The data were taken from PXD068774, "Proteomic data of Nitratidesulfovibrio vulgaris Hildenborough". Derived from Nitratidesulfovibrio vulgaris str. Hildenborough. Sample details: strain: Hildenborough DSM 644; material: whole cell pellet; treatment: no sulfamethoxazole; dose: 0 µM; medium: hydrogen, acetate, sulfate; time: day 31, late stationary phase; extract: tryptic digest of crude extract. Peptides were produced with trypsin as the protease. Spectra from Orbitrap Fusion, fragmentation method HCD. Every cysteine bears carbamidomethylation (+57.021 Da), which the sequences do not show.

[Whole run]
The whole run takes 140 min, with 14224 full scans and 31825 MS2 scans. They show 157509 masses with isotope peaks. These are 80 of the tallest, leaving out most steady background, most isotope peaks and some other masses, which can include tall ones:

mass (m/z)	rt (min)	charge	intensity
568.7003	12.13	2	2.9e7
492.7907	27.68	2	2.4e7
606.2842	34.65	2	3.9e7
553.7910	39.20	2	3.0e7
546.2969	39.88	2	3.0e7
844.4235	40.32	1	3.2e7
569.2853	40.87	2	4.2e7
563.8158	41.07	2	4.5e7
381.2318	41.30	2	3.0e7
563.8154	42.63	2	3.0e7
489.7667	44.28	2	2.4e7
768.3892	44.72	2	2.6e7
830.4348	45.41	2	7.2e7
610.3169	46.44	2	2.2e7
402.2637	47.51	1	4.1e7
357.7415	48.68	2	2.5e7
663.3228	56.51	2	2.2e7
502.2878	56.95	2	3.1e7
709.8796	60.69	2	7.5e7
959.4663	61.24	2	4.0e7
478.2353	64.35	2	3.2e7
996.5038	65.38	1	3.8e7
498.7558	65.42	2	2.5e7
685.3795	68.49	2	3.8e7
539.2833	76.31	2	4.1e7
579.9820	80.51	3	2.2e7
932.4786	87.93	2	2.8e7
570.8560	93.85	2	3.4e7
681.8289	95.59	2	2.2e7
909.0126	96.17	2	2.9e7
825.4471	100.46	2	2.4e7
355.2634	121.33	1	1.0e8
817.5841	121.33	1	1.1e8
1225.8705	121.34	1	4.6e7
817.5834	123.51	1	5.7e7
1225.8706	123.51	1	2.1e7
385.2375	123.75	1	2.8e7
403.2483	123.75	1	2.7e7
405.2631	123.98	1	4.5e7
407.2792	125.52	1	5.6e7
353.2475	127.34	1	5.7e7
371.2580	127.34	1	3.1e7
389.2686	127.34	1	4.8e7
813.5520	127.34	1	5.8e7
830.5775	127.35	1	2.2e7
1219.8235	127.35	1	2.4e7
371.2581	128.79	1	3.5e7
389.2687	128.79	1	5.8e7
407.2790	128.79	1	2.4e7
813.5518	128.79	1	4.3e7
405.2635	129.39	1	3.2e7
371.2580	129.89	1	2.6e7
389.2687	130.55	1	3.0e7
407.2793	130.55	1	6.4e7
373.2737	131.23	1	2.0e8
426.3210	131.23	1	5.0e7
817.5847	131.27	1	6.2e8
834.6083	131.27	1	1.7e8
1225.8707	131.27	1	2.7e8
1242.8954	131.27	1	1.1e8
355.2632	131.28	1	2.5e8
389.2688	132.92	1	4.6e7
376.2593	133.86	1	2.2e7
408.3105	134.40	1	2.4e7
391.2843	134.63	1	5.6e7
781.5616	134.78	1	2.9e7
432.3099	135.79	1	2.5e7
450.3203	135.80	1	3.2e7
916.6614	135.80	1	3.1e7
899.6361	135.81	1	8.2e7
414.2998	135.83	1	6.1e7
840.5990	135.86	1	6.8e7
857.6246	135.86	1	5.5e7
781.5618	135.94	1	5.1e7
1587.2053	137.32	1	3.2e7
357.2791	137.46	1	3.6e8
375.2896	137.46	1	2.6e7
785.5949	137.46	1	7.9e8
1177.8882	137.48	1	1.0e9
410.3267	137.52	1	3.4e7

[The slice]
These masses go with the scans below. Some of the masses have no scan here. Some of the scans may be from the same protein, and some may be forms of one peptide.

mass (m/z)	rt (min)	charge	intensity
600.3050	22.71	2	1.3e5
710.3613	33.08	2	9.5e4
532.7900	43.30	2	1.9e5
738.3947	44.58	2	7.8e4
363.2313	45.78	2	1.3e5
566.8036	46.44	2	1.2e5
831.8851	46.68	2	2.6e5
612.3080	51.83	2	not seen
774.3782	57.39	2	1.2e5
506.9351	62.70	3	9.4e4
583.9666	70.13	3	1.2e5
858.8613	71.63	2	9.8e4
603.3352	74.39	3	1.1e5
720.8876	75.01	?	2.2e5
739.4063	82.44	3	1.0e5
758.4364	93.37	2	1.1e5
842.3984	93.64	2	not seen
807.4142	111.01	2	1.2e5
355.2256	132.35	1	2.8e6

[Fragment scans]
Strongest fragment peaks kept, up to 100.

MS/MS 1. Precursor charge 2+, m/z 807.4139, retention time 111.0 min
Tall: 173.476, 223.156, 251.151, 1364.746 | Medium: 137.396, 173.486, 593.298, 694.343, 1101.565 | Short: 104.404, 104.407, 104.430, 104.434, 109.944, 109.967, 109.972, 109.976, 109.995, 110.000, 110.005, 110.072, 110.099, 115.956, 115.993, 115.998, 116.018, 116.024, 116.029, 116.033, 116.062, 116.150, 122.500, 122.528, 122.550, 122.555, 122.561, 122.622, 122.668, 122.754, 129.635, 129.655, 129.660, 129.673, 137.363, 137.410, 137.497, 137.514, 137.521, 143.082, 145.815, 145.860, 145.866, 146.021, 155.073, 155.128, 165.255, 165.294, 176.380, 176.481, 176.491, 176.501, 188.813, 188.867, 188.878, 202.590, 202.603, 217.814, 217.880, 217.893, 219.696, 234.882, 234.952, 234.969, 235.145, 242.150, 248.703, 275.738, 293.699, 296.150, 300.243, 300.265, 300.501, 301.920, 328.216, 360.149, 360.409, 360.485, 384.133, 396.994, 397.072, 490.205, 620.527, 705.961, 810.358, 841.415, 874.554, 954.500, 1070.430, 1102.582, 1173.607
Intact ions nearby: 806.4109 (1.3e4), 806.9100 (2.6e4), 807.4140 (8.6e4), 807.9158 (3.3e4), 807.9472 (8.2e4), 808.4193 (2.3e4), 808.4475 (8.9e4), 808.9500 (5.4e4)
First choice: AAEGLAFLFTPDFSK [highly likely]
Protein: Sodium-dependent symporter family protein (DVU_1092, Q72D38)
Fragment ions: b2+ (143.082), y5+ (593.298), y6+ (694.343), y7+ (841.415), y8+ (954.500), y9+ (1101.565)

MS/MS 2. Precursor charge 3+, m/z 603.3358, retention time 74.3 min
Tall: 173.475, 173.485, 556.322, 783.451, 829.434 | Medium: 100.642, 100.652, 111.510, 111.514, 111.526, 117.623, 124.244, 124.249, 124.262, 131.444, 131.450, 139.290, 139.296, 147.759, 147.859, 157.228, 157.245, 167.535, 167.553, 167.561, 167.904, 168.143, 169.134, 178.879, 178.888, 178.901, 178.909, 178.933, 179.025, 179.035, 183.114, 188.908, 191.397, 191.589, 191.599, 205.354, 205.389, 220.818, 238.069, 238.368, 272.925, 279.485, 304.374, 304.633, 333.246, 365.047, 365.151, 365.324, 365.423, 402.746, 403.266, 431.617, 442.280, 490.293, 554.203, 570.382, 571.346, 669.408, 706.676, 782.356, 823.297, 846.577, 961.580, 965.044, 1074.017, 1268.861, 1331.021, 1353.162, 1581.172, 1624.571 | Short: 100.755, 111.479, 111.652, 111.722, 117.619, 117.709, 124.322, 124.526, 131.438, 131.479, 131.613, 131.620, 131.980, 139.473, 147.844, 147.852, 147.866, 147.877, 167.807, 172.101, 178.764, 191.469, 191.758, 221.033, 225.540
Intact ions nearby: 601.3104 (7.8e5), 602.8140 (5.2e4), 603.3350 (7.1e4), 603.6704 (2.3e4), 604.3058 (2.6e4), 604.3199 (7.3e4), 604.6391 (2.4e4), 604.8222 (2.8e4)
First choice: KSEILEEPVNLNAPVR [highly likely]
Protein: histidine kinase (DVU_0582, Q72EJ6)
Fragment ions: y4+ (442.280), y9++ (490.293), y5+ (556.322), b5+ (571.346), y6+ (669.408), y7+ (783.451), b7+ (829.434)

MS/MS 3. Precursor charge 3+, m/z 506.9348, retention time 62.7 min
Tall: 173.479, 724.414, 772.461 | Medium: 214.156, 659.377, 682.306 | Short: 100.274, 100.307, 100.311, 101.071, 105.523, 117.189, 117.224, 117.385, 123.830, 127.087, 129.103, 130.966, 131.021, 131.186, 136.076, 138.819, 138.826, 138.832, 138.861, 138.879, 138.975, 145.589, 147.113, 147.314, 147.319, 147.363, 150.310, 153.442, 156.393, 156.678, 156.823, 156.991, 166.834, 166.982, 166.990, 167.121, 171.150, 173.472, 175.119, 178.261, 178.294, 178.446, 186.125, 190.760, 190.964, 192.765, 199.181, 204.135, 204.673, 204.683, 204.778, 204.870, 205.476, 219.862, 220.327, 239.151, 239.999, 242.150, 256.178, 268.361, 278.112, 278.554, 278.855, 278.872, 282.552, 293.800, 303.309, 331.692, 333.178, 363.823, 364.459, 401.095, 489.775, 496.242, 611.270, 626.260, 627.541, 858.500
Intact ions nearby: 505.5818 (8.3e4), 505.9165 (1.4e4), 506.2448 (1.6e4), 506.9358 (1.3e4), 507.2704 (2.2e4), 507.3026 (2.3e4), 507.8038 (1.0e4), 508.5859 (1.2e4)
First choice: VRPGISNIADYEGK [almost certain]
Protein: Thioredoxin reductase, putative (DVU_1457, Q72C27)
Fragment ions: y1-H2O+ (129.103), Imm-Y (136.076), y1+ (147.113), y2-H2O+ (186.125), y2+ (204.135), b2-NH3+ (239.151), b2+ (256.178), y3+ (333.178), y4+ (496.242), y5+ (611.270), y6+ (682.306), b7+ (724.414)

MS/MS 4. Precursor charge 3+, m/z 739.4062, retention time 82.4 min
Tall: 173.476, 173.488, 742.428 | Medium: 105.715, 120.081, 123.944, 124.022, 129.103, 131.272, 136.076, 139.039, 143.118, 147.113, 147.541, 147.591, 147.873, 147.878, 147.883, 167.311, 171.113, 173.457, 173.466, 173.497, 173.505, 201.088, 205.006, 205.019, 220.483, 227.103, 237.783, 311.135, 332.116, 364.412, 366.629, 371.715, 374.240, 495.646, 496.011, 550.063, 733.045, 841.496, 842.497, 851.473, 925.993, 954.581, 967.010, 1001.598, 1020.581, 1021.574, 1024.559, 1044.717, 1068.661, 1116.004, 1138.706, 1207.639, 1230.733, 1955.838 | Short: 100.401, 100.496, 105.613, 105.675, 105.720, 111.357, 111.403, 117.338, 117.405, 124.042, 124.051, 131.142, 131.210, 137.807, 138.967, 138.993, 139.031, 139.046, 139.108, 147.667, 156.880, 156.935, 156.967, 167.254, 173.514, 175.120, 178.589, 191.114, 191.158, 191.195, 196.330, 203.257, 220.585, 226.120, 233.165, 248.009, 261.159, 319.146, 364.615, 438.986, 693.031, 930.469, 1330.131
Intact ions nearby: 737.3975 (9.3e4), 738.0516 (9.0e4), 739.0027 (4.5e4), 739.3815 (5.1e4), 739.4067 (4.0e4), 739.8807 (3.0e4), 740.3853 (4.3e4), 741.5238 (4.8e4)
First choice: AVLEEGVNEHAILVPQAAVTR [highly likely]
Protein: Multidrug resistance protein (DVU_2817, Q727N8)
Fragment ions: a2+ (143.118), b2+ (171.113), y1+ (175.120), y7++ (371.715), y7+ (742.428), y8+ (841.496), y8+ 13C (842.497), y9+ (954.581), y18++ (967.010), b20++ (1021.574), y11+ (1138.706)

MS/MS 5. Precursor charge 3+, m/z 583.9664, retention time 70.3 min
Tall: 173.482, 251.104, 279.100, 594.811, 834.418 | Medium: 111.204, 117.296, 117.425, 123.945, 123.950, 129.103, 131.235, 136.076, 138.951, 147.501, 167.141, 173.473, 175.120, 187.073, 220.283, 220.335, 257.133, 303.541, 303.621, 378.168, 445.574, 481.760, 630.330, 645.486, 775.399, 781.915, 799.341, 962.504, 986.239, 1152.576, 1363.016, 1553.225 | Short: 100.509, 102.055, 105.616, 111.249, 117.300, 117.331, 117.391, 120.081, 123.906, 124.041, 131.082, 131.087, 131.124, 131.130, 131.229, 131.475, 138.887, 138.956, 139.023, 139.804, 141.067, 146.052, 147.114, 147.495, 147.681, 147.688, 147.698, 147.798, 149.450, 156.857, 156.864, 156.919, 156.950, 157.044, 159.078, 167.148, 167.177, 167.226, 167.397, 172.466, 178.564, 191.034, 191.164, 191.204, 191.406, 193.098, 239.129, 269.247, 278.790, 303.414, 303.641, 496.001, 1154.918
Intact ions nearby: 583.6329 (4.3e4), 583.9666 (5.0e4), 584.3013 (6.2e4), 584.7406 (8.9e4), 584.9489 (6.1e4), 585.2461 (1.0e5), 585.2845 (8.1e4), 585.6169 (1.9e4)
First choice: DYVIAPEKGEQMLTR [almost certain]
Protein: Conserved domain protein (DVU_1073, Q72D56)
Fragment ions: Imm-E (102.055), Imm-Y (136.076), y1+ (175.120), a2+ (251.104), b2+ (279.100), b3+ (378.168), y8++ (481.760), y10++ (594.811), y11++ (630.330), y7+ (834.418)

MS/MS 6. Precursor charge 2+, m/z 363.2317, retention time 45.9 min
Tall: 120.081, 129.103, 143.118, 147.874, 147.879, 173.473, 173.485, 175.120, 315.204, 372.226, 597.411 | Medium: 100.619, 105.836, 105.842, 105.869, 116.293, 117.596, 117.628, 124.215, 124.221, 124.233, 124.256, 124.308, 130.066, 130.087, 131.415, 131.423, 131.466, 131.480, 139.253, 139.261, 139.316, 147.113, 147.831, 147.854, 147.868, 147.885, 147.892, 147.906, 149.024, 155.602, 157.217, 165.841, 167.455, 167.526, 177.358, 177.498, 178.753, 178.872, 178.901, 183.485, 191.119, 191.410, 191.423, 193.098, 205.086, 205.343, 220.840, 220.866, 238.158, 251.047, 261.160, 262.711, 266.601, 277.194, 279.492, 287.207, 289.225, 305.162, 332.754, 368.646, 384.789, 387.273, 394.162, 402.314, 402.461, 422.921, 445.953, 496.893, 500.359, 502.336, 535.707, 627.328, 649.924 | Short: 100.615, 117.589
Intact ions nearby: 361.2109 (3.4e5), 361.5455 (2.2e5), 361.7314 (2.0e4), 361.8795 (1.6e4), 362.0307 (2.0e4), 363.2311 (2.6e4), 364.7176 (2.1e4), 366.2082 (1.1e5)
First choice: no reliable match

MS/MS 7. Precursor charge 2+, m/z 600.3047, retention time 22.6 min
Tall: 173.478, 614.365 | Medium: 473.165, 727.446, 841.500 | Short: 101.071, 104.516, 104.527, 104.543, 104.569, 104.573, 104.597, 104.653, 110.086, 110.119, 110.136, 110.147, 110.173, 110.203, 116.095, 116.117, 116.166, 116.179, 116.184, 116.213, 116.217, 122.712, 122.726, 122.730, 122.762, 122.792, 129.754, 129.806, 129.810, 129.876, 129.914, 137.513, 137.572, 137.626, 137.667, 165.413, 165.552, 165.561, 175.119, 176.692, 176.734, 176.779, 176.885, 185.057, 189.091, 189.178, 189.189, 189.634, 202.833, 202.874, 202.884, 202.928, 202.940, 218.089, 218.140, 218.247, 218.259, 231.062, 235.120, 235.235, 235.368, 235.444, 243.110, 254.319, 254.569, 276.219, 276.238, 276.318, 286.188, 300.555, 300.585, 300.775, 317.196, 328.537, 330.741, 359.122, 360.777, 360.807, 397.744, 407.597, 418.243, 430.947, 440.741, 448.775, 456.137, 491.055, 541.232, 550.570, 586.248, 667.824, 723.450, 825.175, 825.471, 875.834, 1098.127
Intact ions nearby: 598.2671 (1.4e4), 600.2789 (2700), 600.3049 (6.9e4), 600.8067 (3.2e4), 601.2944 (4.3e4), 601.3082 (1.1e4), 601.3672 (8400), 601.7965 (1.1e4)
First choice: DDQNIPVTAAR [almost certain]
Protein: Sodium-dependent symporter family protein (DVU_1092, Q72D38)
Fragment ions: Imm-Q (101.071), y1+ (175.119), b2+ (231.062), int. QN (243.110), y3+ (317.196), b3+ (359.122), y4+ (418.243), b4-NH3+ (456.137), b4+ (473.165), b5+ (586.248), y6+ (614.365), y7+ (727.446), y8+ (841.500)

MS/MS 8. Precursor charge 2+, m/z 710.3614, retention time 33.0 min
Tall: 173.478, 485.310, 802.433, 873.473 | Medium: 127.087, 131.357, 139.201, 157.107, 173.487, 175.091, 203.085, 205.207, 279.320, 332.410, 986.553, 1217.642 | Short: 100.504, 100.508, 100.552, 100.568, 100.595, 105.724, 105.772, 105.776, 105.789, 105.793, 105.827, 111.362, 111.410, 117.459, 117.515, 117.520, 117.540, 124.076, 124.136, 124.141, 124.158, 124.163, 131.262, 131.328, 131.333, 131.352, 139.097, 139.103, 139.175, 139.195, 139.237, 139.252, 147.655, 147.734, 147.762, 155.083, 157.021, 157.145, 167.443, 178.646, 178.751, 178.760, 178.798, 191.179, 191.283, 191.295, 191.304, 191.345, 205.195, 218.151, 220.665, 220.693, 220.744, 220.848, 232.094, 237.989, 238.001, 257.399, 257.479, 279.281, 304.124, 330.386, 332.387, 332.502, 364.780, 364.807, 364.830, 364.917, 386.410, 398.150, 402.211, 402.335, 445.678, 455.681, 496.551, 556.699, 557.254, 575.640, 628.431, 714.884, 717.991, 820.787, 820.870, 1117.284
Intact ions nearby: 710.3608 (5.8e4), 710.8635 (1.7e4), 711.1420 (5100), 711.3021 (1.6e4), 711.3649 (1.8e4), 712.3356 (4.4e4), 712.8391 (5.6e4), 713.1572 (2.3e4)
First choice: AMSGSIATTDPAVAK [highly likely]
Protein: Sodium-dependent symporter family protein (DVU_1092, Q72D38)
Fragment ions: a2+ (175.091), b2+ (203.085), y2+ (218.151), int. SGS (232.094), y5+ (485.310), y8+ (802.433), y9+ (873.473), y10+ (986.553), y13+ (1217.642)

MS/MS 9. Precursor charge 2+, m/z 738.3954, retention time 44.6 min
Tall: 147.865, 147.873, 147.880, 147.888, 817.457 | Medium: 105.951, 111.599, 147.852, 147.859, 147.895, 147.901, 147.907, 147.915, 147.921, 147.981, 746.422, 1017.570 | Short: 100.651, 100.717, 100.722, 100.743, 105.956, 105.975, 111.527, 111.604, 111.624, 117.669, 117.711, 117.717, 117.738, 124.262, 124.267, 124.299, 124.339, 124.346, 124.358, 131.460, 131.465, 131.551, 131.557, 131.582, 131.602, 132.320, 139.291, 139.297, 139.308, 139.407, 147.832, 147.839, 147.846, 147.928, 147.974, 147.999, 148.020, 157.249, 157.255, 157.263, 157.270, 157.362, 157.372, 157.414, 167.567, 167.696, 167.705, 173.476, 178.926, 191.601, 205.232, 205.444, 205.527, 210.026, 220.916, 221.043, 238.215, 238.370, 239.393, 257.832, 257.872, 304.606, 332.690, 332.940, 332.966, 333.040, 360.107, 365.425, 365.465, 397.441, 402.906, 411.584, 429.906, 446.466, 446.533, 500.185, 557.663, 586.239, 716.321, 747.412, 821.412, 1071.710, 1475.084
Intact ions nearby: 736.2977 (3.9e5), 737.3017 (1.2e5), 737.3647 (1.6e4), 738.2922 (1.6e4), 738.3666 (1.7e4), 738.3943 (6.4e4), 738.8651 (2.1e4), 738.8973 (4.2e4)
First choice: ASGGSVTVAGSIAGVSR [about even]
Protein: Sigma-54 dependent transcriptional regulator/response regulator (DVU_0804, Q72DX5), if the peptide is right
Fragment ions: y8+ (746.422), y9+ (817.457), y11+ (1017.570)

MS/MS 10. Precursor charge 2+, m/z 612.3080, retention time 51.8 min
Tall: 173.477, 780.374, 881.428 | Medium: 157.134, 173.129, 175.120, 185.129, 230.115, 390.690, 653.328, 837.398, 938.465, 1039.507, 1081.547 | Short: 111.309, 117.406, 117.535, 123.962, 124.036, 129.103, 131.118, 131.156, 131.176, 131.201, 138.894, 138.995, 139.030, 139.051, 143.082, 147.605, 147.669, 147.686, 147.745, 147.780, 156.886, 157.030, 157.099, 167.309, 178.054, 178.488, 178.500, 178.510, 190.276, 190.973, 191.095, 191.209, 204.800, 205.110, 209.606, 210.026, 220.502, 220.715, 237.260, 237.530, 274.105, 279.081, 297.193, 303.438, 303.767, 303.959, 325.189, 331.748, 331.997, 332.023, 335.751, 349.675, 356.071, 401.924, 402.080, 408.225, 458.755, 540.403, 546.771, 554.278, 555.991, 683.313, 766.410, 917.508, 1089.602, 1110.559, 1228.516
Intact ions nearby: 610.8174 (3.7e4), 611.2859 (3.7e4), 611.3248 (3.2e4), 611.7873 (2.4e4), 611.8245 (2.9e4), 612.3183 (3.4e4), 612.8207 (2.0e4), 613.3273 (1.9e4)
First choice: AASITPEFMTR [almost certain]
Protein: Thioredoxin reductase, putative (DVU_1457, Q72C27)
Fragment ions: b2+ (143.082), y1+ (175.120), b3+ (230.115), b4-H2O+ (325.189), y6++ (390.690), y4+ (554.278), y6+ (780.374), y7+ (881.428), y9+ (1081.547)
Likely also present: LATGDLSYIDR, charge 2, m/z 612.32; its peaks: b2+ (185.129), y5+ (653.328), y6+ (766.410), y8+ (938.465), y9+ (1039.507)

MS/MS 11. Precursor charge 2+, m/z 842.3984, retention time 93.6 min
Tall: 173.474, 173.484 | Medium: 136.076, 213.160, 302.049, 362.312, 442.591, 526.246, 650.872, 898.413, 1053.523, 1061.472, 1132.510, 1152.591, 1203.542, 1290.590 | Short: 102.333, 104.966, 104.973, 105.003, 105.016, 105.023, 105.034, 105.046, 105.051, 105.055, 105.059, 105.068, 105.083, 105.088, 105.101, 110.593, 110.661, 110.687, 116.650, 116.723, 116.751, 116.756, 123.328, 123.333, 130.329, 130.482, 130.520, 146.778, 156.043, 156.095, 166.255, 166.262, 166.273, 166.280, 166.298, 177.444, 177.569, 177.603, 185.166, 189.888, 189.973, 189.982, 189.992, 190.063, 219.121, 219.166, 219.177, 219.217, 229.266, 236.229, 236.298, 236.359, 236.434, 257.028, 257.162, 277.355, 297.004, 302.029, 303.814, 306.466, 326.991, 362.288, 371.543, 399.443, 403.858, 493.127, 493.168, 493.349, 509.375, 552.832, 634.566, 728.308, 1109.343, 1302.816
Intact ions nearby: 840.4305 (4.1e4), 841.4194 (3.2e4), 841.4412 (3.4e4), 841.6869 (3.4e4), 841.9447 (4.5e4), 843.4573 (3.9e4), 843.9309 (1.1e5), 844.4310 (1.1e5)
First choice: not identified

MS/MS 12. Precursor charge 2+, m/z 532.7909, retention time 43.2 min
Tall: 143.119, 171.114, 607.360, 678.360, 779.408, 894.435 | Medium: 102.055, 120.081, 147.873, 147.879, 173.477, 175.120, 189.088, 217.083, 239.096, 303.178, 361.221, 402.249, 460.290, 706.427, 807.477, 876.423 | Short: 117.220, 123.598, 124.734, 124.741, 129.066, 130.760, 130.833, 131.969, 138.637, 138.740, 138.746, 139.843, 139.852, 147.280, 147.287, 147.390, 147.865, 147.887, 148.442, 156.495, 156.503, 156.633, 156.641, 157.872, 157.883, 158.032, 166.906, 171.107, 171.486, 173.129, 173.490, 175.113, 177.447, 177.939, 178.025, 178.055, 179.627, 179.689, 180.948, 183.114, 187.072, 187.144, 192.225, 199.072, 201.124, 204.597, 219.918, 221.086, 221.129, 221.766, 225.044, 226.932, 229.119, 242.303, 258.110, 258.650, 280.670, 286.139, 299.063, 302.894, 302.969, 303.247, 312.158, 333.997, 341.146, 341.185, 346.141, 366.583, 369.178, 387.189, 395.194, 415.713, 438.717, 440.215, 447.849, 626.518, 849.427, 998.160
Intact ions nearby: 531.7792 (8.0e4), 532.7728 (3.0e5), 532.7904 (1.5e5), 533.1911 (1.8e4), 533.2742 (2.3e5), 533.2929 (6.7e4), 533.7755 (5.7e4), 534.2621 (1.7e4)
First choice: AGETVFVSVR [almost certain]
Protein: Conserved domain protein (DVU_1073, Q72D56)
Fragment ions: Imm-E (102.055), Imm-F (120.081), b2+ (129.066), y1+ (175.120), b3+ (258.110), b4-H2O+ (341.146), y3+ (361.221), b5-H2O+ (440.215), y4+ (460.290), y5+ (607.360), y6+ (706.427), y7+ (807.477)
Likely also present: GLDTFEVQR, charge 2, m/z 532.77; its peaks: b2+ (171.114), b3+ (286.139), y2+ (303.178), b4+ (387.189), y3+ (402.249), y5+ (678.360), y6+ (779.408), y7+ (894.435)

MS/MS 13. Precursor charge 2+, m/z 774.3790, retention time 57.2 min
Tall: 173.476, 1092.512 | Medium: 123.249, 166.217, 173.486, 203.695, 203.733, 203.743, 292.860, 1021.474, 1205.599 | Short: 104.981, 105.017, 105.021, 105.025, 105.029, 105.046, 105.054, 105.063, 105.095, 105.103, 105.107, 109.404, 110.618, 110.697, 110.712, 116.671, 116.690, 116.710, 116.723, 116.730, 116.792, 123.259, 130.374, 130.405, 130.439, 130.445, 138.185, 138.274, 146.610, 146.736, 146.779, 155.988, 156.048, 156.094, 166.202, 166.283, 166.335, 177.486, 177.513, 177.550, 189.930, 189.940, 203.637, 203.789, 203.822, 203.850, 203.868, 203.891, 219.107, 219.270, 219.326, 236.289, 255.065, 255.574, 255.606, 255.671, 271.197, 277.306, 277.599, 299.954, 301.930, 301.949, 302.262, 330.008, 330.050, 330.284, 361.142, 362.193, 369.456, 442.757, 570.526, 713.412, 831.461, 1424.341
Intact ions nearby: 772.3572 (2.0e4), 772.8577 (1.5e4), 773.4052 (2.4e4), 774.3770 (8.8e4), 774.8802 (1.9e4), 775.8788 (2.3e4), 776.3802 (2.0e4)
First choice: EAAALAGLSGSDLCGR [about even]
Protein: Heptosyltransferase family protein (DVU_1446, Q72C38), if the peptide is right
Fragment ions: y10+ (1021.474), y11+ (1092.512), y12+ (1205.599)

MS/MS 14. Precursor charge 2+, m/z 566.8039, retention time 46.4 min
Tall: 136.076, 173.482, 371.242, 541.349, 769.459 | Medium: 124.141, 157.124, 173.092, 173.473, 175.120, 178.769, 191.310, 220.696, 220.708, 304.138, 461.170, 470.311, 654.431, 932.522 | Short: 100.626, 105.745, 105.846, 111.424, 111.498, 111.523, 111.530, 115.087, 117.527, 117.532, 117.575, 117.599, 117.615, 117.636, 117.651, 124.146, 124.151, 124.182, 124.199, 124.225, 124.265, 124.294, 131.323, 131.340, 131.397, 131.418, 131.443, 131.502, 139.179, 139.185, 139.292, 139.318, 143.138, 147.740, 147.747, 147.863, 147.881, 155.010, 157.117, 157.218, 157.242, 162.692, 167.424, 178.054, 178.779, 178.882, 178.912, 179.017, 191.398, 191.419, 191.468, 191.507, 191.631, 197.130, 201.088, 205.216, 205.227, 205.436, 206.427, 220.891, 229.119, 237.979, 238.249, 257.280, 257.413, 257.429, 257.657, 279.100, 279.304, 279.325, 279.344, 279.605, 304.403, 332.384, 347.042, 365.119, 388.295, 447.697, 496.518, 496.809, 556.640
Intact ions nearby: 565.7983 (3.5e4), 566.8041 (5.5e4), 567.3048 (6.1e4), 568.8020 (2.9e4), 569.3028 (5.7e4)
First choice: EAYDIAVPVR [almost certain]
Protein: histidine kinase (DVU_0582, Q72EJ6)
Fragment ions: Imm-Y (136.076), a2+ (173.092), y1+ (175.120), b2+ (201.088), y3+ (371.242), b4-H2O+ (461.170), y4+ (470.311), y5+ (541.349), y6+ (654.431), y7+ (769.459), y8+ (932.522)

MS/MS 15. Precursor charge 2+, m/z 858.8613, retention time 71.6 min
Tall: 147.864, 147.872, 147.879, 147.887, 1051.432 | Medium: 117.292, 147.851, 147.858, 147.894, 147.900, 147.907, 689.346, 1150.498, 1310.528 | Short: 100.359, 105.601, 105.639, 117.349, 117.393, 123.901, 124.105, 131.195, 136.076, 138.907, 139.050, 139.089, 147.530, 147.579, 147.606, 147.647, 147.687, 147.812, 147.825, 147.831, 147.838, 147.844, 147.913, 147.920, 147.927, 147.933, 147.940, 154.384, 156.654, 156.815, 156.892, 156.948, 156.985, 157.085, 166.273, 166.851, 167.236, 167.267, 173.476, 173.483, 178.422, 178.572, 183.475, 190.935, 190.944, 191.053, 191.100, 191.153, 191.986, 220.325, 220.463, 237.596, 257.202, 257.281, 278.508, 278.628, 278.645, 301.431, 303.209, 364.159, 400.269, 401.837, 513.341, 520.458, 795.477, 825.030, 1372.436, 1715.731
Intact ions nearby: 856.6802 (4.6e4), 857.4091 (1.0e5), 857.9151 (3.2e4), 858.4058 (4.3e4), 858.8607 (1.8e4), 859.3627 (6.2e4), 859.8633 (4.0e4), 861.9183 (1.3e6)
First choice: GVSYCVSCDGFFYR [highly likely]
Protein: Thioredoxin reductase, putative (DVU_1457, Q72C27)
Fragment ions: Imm-Y (136.076), b2-H2O+ (139.089), y5+ (689.346), y8+ (1051.432), y9+ (1150.498), y10+ (1310.528)

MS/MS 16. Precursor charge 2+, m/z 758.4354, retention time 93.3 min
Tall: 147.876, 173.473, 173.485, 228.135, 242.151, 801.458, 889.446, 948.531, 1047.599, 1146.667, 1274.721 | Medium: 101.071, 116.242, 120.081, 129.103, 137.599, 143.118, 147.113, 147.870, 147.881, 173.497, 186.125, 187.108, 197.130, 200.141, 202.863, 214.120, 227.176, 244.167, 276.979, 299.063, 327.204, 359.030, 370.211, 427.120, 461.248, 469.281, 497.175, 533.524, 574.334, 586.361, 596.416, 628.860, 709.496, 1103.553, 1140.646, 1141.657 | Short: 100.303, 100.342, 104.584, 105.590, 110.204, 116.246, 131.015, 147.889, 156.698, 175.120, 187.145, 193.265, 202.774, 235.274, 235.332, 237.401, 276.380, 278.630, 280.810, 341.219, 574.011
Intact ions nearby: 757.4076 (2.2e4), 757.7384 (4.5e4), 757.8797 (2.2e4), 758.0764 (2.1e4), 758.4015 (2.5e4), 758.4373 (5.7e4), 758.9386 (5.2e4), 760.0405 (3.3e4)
First choice: LQQVVFNIITNAR [almost certain]
Protein: histidine kinase (DVU_0582, Q72EJ6)
Fragment ions: Imm-Q (101.071), Imm-F (120.081), y1+ (175.120), int. QV-CO (200.141), int. II (227.176), int. QV (228.135), b2+ (242.151), int. QVV (327.204), int. NII (341.219), b3+ (370.211), y4+ (461.248), b4+ (469.281), y5+ (574.334), y11-H2O++ (628.860), y7+ (801.458), y8+ (948.531), y9+ (1047.599), y10+ (1146.667), y11+ (1274.721)

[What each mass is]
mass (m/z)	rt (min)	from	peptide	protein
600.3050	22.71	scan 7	DDQNIPVTAAR	Sodium-dependent symporter family protein (Q72D38)
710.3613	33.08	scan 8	AMSGSIATTDPAVAK	Sodium-dependent symporter family protein (Q72D38)
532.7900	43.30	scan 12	AGETVFVSVR	Conserved domain protein (Q72D56)
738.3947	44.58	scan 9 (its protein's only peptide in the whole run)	ASGGSVTVAGSIAGVSR (uncertain)	Sigma-54 dependent transcriptional regulator/response regulator (Q72DX5), if the peptide is right (rests on one peptide)
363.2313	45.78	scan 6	not assigned	-
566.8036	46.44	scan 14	EAYDIAVPVR	histidine kinase (Q72EJ6)
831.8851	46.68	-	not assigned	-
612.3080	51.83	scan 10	AASITPEFMTR	Thioredoxin reductase, putative (Q72C27)
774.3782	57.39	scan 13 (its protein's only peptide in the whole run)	EAAALAGLSGSDLCGR (uncertain)	Heptosyltransferase family protein (Q72C38), if the peptide is right (rests on one peptide)
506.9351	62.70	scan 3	VRPGISNIADYEGK	Thioredoxin reductase, putative (Q72C27)
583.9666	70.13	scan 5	DYVIAPEKGEQMLTR	Conserved domain protein (Q72D56)
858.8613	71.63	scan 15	GVSYCVSCDGFFYR	Thioredoxin reductase, putative (Q72C27)
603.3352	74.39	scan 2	KSEILEEPVNLNAPVR	histidine kinase (Q72EJ6)
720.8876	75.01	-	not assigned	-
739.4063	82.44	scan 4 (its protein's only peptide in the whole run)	AVLEEGVNEHAILVPQAAVTR	Multidrug resistance protein (Q727N8) (rests on one peptide)
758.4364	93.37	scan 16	LQQVVFNIITNAR	histidine kinase (Q72EJ6)
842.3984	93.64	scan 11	not assigned	-
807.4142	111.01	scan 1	AAEGLAFLFTPDFSK	Sodium-dependent symporter family protein (Q72D38)
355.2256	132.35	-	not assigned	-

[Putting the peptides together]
- Scans 1, 7 and 8: 3 peptides of Sodium-dependent symporter family protein (DVU_1092, Q72D38). These scans cover residues 122-136, 200-214 and 247-257 of its 453 residues.
- Scans 2, 14 and 16: 3 peptides of histidine kinase (DVU_0582, Q72EJ6). These scans cover residues 138-147, 500-515 and 550-562 of its 672 residues.
- Scans 3, 10 and 15: 3 peptides of Thioredoxin reductase, putative (DVU_1457, Q72C27). These scans cover residues 113-140 and 175-185 of its 309 residues.
- Scans 5 and 12: 2 peptides of Conserved domain protein (DVU_1073, Q72D56). These scans cover residues 113-127 and 150-159 of its 308 residues.